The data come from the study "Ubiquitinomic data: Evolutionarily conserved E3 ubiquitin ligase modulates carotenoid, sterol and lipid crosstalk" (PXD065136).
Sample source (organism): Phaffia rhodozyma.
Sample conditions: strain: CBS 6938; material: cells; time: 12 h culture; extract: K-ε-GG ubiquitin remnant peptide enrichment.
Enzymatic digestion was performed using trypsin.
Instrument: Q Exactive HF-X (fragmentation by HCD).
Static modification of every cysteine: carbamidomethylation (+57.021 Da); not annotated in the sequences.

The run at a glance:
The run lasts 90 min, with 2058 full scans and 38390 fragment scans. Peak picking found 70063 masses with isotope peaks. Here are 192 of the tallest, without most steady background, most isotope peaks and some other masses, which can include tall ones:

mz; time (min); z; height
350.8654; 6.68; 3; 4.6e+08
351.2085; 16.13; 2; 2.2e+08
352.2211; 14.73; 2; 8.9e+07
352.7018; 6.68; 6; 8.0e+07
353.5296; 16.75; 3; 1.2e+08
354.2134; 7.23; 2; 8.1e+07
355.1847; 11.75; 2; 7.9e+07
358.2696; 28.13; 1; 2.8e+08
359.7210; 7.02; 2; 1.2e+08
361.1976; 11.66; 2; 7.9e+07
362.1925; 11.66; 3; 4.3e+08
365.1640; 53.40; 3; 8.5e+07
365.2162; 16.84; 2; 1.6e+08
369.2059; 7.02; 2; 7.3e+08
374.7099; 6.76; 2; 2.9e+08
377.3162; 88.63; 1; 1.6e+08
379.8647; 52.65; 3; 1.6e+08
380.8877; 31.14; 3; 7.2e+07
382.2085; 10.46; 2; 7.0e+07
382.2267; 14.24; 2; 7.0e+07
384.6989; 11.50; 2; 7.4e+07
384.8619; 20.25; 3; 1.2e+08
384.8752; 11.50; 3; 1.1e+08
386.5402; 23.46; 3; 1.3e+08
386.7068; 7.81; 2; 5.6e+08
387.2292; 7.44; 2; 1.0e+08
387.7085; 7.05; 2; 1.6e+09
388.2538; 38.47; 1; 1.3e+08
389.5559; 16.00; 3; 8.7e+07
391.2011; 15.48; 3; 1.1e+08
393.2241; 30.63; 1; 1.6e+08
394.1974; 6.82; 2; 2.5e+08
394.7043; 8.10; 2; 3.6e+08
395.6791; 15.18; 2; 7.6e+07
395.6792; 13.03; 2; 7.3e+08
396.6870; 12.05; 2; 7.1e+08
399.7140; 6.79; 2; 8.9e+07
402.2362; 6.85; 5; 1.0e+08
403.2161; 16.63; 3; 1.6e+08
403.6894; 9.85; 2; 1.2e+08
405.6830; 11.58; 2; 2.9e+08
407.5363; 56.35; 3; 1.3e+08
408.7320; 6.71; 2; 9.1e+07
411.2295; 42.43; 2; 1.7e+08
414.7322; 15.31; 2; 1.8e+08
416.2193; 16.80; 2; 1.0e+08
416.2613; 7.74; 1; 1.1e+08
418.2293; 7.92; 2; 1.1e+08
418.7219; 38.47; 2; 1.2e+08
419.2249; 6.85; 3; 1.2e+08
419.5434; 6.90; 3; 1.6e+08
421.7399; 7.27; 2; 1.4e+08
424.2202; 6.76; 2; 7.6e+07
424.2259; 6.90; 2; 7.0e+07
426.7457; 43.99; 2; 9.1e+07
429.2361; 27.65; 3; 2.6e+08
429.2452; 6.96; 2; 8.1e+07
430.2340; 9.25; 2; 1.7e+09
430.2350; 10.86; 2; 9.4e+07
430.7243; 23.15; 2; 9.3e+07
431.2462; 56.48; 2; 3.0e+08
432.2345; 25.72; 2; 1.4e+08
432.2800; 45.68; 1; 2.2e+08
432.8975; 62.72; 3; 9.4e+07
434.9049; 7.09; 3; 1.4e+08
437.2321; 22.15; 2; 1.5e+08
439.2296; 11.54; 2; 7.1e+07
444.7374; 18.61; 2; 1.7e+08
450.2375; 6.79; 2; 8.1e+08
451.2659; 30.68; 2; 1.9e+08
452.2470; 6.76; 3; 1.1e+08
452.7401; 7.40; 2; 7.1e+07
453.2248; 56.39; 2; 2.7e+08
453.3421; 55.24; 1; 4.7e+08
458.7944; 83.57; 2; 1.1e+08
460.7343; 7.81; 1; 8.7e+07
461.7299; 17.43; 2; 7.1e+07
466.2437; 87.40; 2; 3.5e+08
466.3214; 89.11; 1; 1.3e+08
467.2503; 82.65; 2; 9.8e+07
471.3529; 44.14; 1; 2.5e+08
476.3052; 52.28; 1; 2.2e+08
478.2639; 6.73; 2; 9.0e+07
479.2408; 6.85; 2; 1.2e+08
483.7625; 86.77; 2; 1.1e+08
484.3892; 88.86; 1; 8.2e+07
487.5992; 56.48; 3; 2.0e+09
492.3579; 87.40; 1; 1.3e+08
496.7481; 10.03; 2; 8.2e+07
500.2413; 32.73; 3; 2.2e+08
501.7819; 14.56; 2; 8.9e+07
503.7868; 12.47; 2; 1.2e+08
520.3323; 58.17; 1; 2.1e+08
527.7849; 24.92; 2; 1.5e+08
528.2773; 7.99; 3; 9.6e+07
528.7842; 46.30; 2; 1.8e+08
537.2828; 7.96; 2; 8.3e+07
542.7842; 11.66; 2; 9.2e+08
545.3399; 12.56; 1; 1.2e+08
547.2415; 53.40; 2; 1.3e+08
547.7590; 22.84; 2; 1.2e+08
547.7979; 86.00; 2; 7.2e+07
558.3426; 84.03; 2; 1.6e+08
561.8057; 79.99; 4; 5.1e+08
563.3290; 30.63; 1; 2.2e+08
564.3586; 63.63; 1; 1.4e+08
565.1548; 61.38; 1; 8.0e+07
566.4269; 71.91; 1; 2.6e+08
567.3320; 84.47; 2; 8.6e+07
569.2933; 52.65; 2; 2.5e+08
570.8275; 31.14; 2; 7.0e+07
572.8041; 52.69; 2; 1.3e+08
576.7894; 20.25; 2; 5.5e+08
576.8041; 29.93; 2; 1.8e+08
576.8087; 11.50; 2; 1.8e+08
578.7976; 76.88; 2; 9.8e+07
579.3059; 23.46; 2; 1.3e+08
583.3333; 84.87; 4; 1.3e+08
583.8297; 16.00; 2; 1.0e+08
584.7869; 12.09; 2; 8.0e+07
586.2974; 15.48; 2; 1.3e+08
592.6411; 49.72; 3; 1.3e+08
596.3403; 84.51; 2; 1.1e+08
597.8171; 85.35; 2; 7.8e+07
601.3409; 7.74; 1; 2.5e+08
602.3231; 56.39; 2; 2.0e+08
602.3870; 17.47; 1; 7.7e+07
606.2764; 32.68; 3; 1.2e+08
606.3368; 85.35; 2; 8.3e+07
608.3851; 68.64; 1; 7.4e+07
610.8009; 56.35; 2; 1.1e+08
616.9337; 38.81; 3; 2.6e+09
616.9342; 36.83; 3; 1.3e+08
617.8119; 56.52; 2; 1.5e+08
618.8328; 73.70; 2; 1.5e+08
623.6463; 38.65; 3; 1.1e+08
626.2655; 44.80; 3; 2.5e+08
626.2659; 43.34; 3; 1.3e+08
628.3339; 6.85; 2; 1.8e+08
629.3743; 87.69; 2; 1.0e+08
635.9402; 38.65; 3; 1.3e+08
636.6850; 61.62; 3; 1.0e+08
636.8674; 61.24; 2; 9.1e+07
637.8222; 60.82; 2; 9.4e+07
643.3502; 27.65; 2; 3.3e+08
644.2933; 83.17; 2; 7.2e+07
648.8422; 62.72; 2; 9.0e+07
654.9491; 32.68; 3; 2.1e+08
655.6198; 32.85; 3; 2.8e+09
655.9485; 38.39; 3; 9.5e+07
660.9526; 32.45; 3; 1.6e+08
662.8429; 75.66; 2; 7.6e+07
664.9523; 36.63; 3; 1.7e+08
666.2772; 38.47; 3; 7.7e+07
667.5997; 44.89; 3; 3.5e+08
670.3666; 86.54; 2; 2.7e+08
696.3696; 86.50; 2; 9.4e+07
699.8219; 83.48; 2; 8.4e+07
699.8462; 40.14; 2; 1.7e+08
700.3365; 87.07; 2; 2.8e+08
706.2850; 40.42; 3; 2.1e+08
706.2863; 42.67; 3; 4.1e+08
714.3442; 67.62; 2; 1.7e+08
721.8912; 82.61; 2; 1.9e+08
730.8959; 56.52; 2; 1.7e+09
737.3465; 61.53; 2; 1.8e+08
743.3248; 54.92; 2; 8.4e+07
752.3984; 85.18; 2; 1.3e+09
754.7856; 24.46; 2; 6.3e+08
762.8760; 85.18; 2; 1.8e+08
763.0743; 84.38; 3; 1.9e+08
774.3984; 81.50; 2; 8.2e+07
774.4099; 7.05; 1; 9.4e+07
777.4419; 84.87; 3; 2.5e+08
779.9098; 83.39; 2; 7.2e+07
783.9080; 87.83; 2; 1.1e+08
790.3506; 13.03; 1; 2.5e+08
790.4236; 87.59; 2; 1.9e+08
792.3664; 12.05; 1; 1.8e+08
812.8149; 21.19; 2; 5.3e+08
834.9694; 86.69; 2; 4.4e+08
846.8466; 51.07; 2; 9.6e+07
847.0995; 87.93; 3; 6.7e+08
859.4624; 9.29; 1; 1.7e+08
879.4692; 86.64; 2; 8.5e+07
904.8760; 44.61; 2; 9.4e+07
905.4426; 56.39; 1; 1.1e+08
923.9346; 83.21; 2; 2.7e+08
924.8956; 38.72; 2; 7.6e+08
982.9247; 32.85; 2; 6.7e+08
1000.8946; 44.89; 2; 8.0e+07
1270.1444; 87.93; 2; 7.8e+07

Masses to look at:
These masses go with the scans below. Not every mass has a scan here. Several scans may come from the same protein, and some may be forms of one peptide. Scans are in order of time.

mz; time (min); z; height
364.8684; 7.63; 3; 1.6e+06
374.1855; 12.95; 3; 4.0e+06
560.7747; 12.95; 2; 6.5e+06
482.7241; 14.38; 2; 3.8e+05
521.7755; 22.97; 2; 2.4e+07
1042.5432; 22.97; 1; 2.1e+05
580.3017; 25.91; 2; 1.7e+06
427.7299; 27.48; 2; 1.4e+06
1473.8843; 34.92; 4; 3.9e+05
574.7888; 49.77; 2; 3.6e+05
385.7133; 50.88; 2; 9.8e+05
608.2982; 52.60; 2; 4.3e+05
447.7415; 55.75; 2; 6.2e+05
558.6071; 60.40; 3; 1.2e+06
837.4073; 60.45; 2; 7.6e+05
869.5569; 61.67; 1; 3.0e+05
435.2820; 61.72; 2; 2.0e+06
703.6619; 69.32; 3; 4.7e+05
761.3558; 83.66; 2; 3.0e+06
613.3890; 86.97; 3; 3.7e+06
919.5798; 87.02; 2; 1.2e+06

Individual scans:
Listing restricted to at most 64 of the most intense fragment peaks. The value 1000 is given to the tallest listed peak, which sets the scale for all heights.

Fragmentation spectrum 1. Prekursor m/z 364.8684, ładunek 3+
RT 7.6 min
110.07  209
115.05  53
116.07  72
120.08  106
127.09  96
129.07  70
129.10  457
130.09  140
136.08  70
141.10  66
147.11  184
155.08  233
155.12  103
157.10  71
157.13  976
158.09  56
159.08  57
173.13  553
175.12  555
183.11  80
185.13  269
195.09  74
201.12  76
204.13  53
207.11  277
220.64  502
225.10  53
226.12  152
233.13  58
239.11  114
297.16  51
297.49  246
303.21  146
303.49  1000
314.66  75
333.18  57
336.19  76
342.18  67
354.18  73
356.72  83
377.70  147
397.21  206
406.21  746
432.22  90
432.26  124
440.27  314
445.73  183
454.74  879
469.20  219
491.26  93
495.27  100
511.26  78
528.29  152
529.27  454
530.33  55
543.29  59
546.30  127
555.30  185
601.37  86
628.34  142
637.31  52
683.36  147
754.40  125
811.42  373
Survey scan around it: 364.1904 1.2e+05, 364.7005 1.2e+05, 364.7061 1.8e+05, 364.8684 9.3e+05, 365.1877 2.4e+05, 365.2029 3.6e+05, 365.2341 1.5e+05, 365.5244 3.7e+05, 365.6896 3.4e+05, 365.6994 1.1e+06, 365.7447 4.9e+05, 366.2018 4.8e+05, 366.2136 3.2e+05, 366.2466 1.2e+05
Candidate: ALPGAQDHKR, very high
Protein: Aminoimidazole ribonucleotide synthetase (A0A0F7SFQ7, Phaffia rhodozyma)
Peaks accounted for: 175.12 y1, 303.21 y2, 440.27 y3, 220.64 y3^2+, 555.30 y4, 683.36 y5, 342.18 y5^2+, 754.40 y6, 377.70 y6^2+, 811.42 y7, 406.21 y7^2+, 454.74 y8^2+, 303.49 y8^3+, 185.13 b2, 158.09 y1-NH3, 333.18 y5-H2O^2+, 397.21 y7-H2O^2+, 445.73 y8-H2O^2+, 157.13 a2, 127.09 int(PG-CO), 129.07 int(GA), 155.08 int(PG), 226.12 int(PGA), 354.18 int(PGAQ), 469.20 int(PGAQD), 110.07 imm H

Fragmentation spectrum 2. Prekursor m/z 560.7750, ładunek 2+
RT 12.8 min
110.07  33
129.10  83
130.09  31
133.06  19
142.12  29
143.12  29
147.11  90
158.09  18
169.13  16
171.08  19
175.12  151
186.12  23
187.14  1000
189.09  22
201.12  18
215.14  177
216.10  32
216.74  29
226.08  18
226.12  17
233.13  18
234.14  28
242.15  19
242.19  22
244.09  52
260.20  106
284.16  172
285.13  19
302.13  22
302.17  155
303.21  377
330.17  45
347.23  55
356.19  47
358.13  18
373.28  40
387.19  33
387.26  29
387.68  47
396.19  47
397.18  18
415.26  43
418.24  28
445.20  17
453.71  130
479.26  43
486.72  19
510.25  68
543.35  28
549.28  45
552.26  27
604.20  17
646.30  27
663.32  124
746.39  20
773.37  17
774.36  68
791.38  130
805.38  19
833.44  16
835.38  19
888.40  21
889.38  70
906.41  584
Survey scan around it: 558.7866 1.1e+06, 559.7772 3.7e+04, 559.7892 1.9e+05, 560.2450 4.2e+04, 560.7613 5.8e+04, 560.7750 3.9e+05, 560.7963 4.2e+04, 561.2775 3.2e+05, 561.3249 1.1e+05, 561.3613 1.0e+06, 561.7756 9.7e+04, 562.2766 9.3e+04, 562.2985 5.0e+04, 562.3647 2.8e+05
Candidate: TIDQNMDKR, very high
Protein: Glutamate decarboxylase (A0A0F7SPA8, Phaffia rhodozyma)
Peaks accounted for: 175.12 y1, 303.21 y2, 418.24 y3, 549.28 y4, 663.32 y5, 791.38 y6, 396.19 y6^2+, 906.41 y7, 453.71 y7^2+, 510.25 y8^2+, 215.14 b2, 330.17 b3, 158.09 y1-NH3, 646.30 y5-NH3, 773.37 y6-H2O, 774.36 y6-NH3, 387.19 y6-H2O^2+, 387.68 y6-NH3^2+, 888.40 y7-H2O, 889.38 y7-NH3, 445.20 y7-NH3^2+, 187.14 a2, 302.17 a3, 552.26 prec-NH3^2+, 216.10 int(DQ-CO), 244.09 int(DQ), 358.13 int(DQN)

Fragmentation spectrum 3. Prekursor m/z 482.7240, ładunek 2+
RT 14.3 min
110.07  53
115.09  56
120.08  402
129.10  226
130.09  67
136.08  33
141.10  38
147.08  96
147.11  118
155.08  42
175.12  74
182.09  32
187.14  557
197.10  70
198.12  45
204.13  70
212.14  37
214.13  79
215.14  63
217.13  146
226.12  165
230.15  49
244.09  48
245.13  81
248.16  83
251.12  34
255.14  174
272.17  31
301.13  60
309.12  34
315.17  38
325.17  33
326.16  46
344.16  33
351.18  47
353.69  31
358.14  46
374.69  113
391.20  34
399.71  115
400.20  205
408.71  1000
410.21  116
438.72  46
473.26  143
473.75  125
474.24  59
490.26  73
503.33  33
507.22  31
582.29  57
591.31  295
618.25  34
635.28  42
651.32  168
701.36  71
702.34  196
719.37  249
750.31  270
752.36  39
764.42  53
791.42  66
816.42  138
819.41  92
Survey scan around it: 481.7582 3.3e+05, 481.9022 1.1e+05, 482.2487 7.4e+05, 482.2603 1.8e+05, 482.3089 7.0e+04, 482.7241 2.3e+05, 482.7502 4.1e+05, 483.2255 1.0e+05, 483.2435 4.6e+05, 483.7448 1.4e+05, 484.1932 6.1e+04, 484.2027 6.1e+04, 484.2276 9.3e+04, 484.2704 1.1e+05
Against scan 2, this peptide measures about 156.10 Da lighter. The peaks in common include that scan's b2. Moved by the same mass: scan 2's y2 to 147.11 (y1 here), y5 to 507.22 (y4 here), y6 to 635.28 (y5 here), y7 to 750.31 (y6 here).
Candidate: TIDQNMDK, very high
Protein: Glutamate decarboxylase (A0A0F7SPA8, Phaffia rhodozyma)
Peaks accounted for: 147.11 y1, 507.22 y4, 635.28 y5, 750.31 y6, 215.14 b2, 129.10 y1-H2O, 130.09 y1-NH3, 618.25 y5-NH3, 187.14 a2

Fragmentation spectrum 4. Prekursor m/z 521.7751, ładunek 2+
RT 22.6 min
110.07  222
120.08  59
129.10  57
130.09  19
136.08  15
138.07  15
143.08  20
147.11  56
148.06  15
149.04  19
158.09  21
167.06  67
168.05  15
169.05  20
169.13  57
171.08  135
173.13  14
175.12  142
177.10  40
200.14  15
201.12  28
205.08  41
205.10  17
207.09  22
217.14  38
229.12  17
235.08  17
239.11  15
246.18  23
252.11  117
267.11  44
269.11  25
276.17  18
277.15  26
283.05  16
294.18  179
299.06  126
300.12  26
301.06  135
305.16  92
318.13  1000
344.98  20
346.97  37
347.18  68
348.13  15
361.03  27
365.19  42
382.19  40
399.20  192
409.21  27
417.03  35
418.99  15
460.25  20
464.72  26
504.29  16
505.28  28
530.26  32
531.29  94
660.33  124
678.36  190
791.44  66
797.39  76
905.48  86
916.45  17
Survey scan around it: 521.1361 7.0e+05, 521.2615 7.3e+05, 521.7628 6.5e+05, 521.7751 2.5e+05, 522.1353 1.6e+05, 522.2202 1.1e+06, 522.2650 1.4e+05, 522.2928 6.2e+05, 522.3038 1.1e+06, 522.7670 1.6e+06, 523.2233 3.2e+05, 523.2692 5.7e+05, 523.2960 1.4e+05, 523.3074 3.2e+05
Candidate: HNIPTAAYR, very high
Protein: Aminoimidazole ribonucleotide synthetase (A0A0F7SFQ7, Phaffia rhodozyma)
Peaks accounted for: 175.12 y1, 678.36 y6, 791.44 y7, 905.48 y8, 252.11 b2, 365.19 b3, 158.09 y1-NH3, 235.08 b2-NH3, 347.18 b3-H2O, 110.07 imm H, 136.08 imm Y
Another precursor seems to contribute: LMHEAIGDR (2+, m/z 521.26): 382.19 b3, 460.25 y4, 531.29 y5, 660.33 y6, 797.39 y7

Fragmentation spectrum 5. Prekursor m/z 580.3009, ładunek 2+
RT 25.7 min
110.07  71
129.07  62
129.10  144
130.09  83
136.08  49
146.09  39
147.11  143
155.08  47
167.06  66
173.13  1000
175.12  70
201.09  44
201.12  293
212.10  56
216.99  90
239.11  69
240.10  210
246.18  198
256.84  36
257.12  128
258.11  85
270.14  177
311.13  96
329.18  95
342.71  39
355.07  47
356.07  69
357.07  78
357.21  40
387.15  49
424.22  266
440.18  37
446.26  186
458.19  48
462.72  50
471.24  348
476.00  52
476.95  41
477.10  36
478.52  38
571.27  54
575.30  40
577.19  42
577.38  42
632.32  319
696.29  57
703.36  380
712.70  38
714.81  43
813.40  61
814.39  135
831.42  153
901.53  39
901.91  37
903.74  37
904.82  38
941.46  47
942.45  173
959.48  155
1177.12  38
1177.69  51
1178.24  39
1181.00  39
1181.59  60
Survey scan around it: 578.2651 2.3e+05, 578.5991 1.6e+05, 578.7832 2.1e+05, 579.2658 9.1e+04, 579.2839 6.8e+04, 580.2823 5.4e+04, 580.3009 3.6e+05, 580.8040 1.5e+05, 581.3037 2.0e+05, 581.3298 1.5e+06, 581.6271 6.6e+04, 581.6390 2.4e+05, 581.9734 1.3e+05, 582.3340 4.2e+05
Candidate: SIQQAGEAEVK, very high
Protein: Aminoimidazole ribonucleotide synthetase (A0A0F7SFQ7, Phaffia rhodozyma)
Peaks accounted for: 147.11 y1, 246.18 y2, 446.26 y4, 575.30 y5, 632.32 y6, 703.36 y7, 831.42 y8, 959.48 y9, 201.12 b2, 329.18 b3, 129.10 y1-H2O, 130.09 y1-NH3, 357.21 y3-H2O, 813.40 y8-H2O, 814.39 y8-NH3, 941.46 y9-H2O, 942.45 y9-NH3, 471.24 y9-H2O^2+, 173.13 a2, 129.07 int(AG), 201.09 int(EA), 240.10 int(AGE-H2O), 257.12 int(QQ), 258.11 int(AGE), 387.15 int(GEAE)

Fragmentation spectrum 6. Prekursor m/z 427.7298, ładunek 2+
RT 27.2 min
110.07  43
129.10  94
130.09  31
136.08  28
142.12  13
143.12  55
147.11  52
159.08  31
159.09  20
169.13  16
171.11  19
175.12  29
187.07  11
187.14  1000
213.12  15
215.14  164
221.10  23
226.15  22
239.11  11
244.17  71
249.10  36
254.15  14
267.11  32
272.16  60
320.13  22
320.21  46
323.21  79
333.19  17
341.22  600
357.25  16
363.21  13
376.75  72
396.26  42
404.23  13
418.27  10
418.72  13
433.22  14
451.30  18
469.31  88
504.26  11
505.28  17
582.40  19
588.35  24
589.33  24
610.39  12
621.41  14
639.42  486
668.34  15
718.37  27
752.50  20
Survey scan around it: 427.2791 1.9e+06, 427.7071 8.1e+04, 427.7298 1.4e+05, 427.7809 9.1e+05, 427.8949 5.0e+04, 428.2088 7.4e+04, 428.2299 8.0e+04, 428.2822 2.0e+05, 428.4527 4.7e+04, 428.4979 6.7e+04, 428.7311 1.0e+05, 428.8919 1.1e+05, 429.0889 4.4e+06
Candidate: EHALAWK, high
Protein: Aminoimidazole ribonucleotide synthetase (A0A0F7SFQ7, Phaffia rhodozyma)
Peaks accounted for: 147.11 y1, 333.19 y2, 404.23 y3, 588.35 y5, 363.21 y6^2+, 267.11 b2, 129.10 y1-H2O, 130.09 y1-NH3, 249.10 b2-H2O, 320.13 b3-H2O, 433.22 b4-H2O, 504.26 b5-H2O, 239.11 a2, 418.72 prec-H2O^2+, 110.07 imm H, 159.09 imm W
Another precursor seems to contribute: TLGIKPPK (2+, m/z 427.28): 215.14 b2, 244.17 y2, 272.16 b3, 341.22 y3, 469.31 y4, 582.40 y5, 610.39 b6, 639.42 y6, 752.50 y7

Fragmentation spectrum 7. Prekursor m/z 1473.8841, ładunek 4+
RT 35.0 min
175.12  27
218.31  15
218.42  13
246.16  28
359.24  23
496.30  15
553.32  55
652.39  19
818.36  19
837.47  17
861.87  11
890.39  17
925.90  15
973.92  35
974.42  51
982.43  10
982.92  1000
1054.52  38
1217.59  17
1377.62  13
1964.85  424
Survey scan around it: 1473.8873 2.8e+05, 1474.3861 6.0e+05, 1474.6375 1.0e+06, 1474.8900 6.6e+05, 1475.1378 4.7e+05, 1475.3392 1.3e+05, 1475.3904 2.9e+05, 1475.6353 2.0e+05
Candidate: no peptide assigned

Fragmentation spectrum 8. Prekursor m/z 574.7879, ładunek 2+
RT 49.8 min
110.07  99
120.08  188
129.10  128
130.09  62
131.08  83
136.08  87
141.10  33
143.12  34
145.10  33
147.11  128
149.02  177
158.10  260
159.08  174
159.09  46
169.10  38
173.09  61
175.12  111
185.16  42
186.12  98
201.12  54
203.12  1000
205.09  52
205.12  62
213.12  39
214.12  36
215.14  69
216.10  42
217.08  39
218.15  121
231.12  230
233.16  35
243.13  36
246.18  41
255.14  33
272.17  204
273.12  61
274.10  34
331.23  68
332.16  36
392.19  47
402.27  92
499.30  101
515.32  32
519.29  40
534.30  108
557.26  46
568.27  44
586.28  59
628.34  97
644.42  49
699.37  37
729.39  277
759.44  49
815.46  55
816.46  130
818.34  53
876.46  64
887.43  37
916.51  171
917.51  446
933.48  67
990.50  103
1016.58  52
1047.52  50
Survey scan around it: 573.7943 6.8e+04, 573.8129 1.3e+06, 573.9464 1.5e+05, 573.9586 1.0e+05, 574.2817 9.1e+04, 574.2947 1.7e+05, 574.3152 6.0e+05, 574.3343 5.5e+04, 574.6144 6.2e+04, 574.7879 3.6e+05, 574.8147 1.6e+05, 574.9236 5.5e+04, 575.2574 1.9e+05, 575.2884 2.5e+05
Candidate: TGGGFTENIPR, very high
Protein: Aminoimidazole ribonucleotide synthetase (A0A0F7SFQ7, Phaffia rhodozyma)
Peaks accounted for: 175.12 y1, 272.17 y2, 499.30 y4, 628.34 y5, 729.39 y6, 876.46 y7, 933.48 y8, 990.50 y9, 1047.52 y10, 159.08 b2, 216.10 b3, 273.12 b4, 255.14 y2-NH3, 131.08 a2, 120.08 imm F

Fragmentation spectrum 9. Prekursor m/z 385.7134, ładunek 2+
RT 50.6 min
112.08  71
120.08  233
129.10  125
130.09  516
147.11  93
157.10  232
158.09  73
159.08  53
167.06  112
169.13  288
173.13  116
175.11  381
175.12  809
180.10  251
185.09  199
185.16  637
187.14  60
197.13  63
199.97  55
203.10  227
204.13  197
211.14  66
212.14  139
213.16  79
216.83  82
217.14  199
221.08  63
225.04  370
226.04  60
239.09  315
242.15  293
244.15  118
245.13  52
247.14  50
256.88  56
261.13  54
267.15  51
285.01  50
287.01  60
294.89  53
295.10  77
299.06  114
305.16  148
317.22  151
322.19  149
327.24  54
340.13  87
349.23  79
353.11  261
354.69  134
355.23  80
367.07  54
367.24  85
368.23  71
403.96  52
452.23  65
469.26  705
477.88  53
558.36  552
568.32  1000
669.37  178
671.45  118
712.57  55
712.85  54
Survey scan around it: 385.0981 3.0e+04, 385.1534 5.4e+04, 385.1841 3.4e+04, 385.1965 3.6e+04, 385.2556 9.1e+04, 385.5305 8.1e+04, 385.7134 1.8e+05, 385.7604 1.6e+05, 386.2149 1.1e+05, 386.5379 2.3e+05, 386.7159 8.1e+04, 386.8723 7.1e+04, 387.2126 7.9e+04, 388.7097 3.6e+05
Candidate: not identified

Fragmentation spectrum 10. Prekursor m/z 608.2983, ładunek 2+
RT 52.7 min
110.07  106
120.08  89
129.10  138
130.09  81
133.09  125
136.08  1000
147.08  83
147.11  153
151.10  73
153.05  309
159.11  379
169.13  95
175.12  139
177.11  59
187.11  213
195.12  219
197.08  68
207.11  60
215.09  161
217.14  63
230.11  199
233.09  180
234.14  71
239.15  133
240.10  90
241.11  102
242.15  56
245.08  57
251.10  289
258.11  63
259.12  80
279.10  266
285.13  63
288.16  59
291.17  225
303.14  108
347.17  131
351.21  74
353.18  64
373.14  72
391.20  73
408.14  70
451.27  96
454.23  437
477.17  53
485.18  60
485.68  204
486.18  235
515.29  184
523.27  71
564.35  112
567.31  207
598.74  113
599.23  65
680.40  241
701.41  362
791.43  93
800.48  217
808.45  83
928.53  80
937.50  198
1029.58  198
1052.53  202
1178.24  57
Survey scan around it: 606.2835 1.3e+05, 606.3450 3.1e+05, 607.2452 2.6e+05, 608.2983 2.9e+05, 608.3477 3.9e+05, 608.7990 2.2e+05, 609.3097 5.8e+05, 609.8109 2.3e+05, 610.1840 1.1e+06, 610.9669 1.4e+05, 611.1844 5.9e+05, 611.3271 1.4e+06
Candidate: YDEQLIYGSK, very high
Protein: Glutamate decarboxylase (A0A0F7SPA8, Phaffia rhodozyma)
Peaks accounted for: 147.11 y1, 234.14 y2, 291.17 y3, 454.23 y4, 567.31 y5, 680.40 y6, 808.45 y7, 937.50 y8, 1052.53 y9, 279.10 b2, 408.14 b3, 129.10 y1-H2O, 130.09 y1-NH3, 791.43 y7-NH3, 251.10 a2, 373.14 int(DEQ), 136.08 imm Y

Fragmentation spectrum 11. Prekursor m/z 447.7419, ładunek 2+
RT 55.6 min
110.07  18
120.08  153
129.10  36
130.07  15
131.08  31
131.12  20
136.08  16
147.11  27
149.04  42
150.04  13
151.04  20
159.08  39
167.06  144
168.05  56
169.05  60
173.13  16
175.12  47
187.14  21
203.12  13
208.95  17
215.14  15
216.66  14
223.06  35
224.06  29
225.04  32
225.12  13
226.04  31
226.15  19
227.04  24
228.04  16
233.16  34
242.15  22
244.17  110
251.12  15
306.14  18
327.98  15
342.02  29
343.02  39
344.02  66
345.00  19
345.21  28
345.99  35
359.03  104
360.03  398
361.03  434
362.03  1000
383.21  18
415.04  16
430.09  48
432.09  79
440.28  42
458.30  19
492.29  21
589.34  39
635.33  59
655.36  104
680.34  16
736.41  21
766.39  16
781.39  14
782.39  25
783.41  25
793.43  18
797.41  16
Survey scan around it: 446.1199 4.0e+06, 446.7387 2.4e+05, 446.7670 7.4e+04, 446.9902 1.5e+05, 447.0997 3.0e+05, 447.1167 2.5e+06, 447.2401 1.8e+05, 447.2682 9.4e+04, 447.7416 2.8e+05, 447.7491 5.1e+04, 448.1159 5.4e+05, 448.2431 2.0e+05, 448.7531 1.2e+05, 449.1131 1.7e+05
Candidate: TGFMLTPK, high
Protein: Aminoimidazole ribonucleotide synthetase (A0A0F7SFQ7, Phaffia rhodozyma)
Peaks accounted for: 147.11 y1, 244.17 y2, 345.21 y3, 458.30 y4, 589.34 y5, 736.41 y6, 793.43 y7, 159.08 b2, 306.14 b3, 129.10 y1-H2O, 226.15 y2-H2O, 131.08 a2, 120.08 imm F

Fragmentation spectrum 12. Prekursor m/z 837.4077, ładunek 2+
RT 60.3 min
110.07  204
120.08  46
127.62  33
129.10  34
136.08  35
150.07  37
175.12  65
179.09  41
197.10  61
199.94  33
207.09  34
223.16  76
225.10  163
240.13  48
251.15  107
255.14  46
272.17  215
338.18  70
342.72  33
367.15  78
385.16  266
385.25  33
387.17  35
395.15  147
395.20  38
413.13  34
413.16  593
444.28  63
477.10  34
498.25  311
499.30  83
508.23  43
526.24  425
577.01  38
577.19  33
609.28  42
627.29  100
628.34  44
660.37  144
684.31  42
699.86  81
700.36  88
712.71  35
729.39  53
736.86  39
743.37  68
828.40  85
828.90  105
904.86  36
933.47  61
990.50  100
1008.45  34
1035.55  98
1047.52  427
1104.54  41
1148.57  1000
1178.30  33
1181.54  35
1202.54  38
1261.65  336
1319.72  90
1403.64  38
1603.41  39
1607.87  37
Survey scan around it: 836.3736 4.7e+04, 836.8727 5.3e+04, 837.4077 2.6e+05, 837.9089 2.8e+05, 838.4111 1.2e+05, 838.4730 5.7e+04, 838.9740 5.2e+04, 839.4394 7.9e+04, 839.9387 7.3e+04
Against scan 8, the neutral mass is about 525.24 Da heavier. The peaks in common include scan 8's y1, y2, y4, y5, y6, y8, y9 and y10. Moved by the same mass: scan 8's b2 to 684.31 (b7 here).
Candidate: GMSHITGGGFTENIPR, very high
Protein: Aminoimidazole ribonucleotide synthetase (A0A0F7SFQ7, Phaffia rhodozyma)
Peaks accounted for: 175.12 y1, 272.17 y2, 385.25 y3, 499.30 y4, 628.34 y5, 729.39 y6, 933.47 y8, 990.50 y9, 1047.52 y10, 1148.57 y11, 1261.65 y12, 699.86 y13^2+, 743.37 y14^2+, 413.16 b4, 526.24 b5, 627.29 b6, 684.31 b7, 255.14 y2-NH3, 395.15 b4-H2O, 508.23 b5-H2O, 609.28 b6-H2O, 385.16 a4, 498.25 a5, 828.40 prec-H2O^2+, 828.90 prec-NH3^2+, 197.10 int(SH-CO), 207.09 int(SH-H2O), 223.16 int(HI-CO), 225.10 int(SH), 251.15 int(HI), 338.18 int(SHI), 110.07 imm H, 120.08 imm F, 700.36 y13^2+ iso1

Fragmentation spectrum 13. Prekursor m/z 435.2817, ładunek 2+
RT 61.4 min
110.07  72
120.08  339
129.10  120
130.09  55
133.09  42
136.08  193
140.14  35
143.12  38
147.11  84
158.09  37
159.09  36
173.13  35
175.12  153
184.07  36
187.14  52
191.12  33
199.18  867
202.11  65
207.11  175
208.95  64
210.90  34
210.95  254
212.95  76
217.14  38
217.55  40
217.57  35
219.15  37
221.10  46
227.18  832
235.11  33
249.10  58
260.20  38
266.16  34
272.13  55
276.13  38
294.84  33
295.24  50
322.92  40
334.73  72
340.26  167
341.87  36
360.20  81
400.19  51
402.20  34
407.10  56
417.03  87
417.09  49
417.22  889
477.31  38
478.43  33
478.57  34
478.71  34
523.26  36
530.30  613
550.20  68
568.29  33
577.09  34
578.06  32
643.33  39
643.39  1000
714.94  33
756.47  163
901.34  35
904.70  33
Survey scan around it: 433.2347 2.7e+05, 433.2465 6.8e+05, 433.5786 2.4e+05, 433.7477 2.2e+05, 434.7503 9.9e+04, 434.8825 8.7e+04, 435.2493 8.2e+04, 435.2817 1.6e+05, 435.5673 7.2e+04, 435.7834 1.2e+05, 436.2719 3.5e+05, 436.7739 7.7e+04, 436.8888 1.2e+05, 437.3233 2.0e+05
Candidate: ILLLGAGGR, very high
Protein: Aminoimidazole ribonucleotide synthetase (A0A0F7SFQ7, Phaffia rhodozyma)
Peaks accounted for: 175.12 y1, 360.20 y4, 417.22 y5, 530.30 y6, 643.39 y7, 756.47 y8, 227.18 b2, 340.26 b3, 158.09 y1-NH3, 272.13 y3-NH3, 400.19 y5-NH3, 199.18 a2

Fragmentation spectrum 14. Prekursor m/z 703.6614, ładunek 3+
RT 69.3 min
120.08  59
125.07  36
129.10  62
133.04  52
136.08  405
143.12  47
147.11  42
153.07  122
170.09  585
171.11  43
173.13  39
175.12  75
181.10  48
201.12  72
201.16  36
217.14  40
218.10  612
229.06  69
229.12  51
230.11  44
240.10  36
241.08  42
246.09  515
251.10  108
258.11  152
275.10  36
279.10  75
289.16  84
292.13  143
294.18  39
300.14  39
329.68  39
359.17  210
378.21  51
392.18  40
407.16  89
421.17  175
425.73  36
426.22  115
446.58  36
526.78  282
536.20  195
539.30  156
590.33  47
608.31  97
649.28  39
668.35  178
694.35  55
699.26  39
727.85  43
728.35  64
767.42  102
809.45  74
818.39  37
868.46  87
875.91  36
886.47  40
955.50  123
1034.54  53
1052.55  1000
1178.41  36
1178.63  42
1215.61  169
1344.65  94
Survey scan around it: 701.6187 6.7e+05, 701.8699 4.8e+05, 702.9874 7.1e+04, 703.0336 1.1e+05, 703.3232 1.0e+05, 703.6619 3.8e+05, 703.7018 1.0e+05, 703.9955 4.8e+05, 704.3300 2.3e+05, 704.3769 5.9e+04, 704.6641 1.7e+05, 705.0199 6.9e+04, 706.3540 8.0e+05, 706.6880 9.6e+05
Candidate: NMIDYQEYPSTVELHNR, very high
Protein: Glutamate decarboxylase (A0A0F7SPA8, Phaffia rhodozyma)
Peaks accounted for: 175.12 y1, 289.16 y2, 426.22 y3, 539.30 y4, 668.35 y5, 767.42 y6, 868.46 y7, 955.50 y8, 1052.55 y9, 526.78 y9^2+, 1215.61 y10, 608.31 y10^2+, 1344.65 y11, 818.39 y13^2+, 875.91 y14^2+, 246.09 b2, 359.17 b3, 425.73 y7-H2O^2+, 1034.54 y9-H2O, 727.85 y12-H2O^2+, 728.35 y12-NH3^2+, 229.06 b2-NH3, 218.10 a2, 173.13 int(TV-CO), 201.12 int(TV), 229.12 int(ID), 230.11 int(QE-CO), 240.10 int(QE-H2O), 251.10 int(DY-CO), 258.11 int(QE), 279.10 int(DY), 292.13 int(YQ), 392.18 int(IDY), 407.16 int(DYQ), 421.17 int(YQE), 536.20 int(DYQE), 136.08 imm Y

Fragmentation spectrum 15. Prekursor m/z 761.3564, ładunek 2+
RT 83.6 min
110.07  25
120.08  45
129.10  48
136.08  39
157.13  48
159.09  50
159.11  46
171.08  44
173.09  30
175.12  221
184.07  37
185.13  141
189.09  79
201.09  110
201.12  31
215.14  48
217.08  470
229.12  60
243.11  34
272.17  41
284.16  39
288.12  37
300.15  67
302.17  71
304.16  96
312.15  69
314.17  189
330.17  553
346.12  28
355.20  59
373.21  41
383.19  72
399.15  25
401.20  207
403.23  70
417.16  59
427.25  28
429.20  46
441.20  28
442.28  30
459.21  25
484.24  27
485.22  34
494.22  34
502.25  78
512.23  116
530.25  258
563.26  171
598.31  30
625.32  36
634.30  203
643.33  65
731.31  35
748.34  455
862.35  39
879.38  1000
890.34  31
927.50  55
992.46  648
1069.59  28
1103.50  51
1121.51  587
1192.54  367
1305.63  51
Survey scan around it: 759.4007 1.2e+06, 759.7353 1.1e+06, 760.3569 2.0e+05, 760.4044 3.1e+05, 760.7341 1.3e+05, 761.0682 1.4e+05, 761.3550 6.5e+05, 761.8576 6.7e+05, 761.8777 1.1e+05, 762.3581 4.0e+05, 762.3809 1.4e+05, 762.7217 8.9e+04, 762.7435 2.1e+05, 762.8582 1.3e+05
Candidate: TDLAEIMNACVER, very high
Protein: Aminoimidazole ribonucleotide synthetase (A0A0F7SFQ7, Phaffia rhodozyma)
Peaks accounted for: 175.12 y1, 304.16 y2, 403.23 y3, 563.26 y4, 634.30 y5, 748.34 y6, 879.38 y7, 992.46 y8, 1121.51 y9, 1192.54 y10, 1305.63 y11, 217.08 b2, 330.17 b3, 401.20 b4, 530.25 b5, 643.33 b6, 731.31 y6-NH3, 862.35 y7-NH3, 1103.50 y9-H2O, 312.15 b3-H2O, 383.19 b4-H2O, 512.23 b5-H2O, 625.32 b6-H2O, 189.09 a2, 302.17 a3, 373.21 a4, 502.25 a5, 157.13 int(LA-CO), 173.09 int(AE-CO), 185.13 int(LA), 201.09 int(AE), 201.12 int(DL-CO), 229.12 int(DL), 300.15 int(DLA), 314.17 int(LAE), 427.25 int(LAEI), 429.20 int(DLAE)

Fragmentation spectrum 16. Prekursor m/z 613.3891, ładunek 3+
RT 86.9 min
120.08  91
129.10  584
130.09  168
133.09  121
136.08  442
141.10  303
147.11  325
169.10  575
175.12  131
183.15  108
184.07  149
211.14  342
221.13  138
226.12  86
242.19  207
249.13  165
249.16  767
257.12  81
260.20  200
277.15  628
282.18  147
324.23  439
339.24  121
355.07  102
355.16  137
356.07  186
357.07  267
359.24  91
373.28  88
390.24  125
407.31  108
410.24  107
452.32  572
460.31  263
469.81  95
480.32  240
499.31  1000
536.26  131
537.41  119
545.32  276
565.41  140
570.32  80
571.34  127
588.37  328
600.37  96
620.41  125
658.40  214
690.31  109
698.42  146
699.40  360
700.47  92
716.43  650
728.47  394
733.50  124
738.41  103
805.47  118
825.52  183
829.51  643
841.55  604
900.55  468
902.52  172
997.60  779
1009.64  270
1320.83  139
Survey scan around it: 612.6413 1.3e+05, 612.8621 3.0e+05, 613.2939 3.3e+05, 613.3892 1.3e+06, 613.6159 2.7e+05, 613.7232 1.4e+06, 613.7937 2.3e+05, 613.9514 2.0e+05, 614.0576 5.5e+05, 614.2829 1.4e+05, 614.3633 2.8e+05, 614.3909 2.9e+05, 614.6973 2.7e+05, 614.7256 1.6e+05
Candidate: IYIKPLLPAIQQSLLK, very high
Protein: Aminoimidazole ribonucleotide synthetase (A0A0F7SFQ7, Phaffia rhodozyma)
Peaks accounted for: 147.11 y1, 260.20 y2, 373.28 y3, 460.31 y4, 588.37 y5, 716.43 y6, 829.51 y7, 900.55 y8, 997.60 y9, 499.31 y9^2+, 1320.83 y12, 277.15 b2, 390.24 b3, 728.47 b6, 841.55 b7, 469.81 b8^2+, 1009.64 b9, 129.10 y1-H2O, 130.09 y1-NH3, 242.19 y2-H2O, 571.34 y5-NH3, 698.42 y6-H2O, 699.40 y6-NH3, 249.16 a2, 700.47 a6, 141.10 int(PA-CO), 169.10 int(PA), 183.15 int(PL-CO), 211.14 int(PL), 257.12 int(QQ), 282.18 int(LPA), 324.23 int(PLL), 339.24 int(IKP), 410.24 int(PAIQ), 452.32 int(IKPL), 136.08 imm Y

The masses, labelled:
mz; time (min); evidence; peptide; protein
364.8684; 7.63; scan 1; ALPGAQDHKR; Aminoimidazole ribonucleotide synthetase (A0A0F7SFQ7)
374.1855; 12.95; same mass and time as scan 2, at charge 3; TIDQNMDKR; Glutamate decarboxylase (A0A0F7SPA8)
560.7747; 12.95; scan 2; TIDQNMDKR; Glutamate decarboxylase (A0A0F7SPA8)
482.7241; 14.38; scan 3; TIDQNMDK; Glutamate decarboxylase (A0A0F7SPA8)
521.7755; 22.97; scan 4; HNIPTAAYR; Aminoimidazole ribonucleotide synthetase (A0A0F7SFQ7)
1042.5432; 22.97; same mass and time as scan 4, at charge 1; HNIPTAAYR; Aminoimidazole ribonucleotide synthetase (A0A0F7SFQ7)
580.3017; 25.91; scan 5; SIQQAGEAEVK; Aminoimidazole ribonucleotide synthetase (A0A0F7SFQ7)
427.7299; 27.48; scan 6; EHALAWK; Aminoimidazole ribonucleotide synthetase (A0A0F7SFQ7)
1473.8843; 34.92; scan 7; unknown; -
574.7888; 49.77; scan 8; TGGGFTENIPR; Aminoimidazole ribonucleotide synthetase (A0A0F7SFQ7)
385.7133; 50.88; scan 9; unknown; -
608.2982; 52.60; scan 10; YDEQLIYGSK; Glutamate decarboxylase (A0A0F7SPA8)
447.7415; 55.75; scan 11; TGFMLTPK; Aminoimidazole ribonucleotide synthetase (A0A0F7SFQ7)
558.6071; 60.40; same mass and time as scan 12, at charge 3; GMSHITGGGFTENIPR; Aminoimidazole ribonucleotide synthetase (A0A0F7SFQ7)
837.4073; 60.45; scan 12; GMSHITGGGFTENIPR; Aminoimidazole ribonucleotide synthetase (A0A0F7SFQ7)
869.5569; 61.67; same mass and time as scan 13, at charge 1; ILLLGAGGR; Aminoimidazole ribonucleotide synthetase (A0A0F7SFQ7)
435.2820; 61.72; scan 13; ILLLGAGGR; Aminoimidazole ribonucleotide synthetase (A0A0F7SFQ7)
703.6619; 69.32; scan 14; NMIDYQEYPSTVELHNR; Glutamate decarboxylase (A0A0F7SPA8)
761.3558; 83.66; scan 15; TDLAEIMNACVER; Aminoimidazole ribonucleotide synthetase (A0A0F7SFQ7)
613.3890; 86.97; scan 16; IYIKPLLPAIQQSLLK; Aminoimidazole ribonucleotide synthetase (A0A0F7SFQ7)
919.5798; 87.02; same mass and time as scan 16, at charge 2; IYIKPLLPAIQQSLLK; Aminoimidazole ribonucleotide synthetase (A0A0F7SFQ7)

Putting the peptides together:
- Scans 1, 4, 5, 6, 8, 11, 12, 13, 15 and 16: 10 peptides of Aminoimidazole ribonucleotide synthetase (A0A0F7SFQ7, Phaffia rhodozyma). These scans cover residues 8-23, 122-130, 217-226, 280-287, 314-326, 666-697 and 757-767 of its 787 residues.
- Scans 2, 3, 10 and 14: 4 peptides of Glutamate decarboxylase (A0A0F7SPA8, Phaffia rhodozyma). These scans cover residues 24-33, 95-111 and 466-474 of its 509 residues.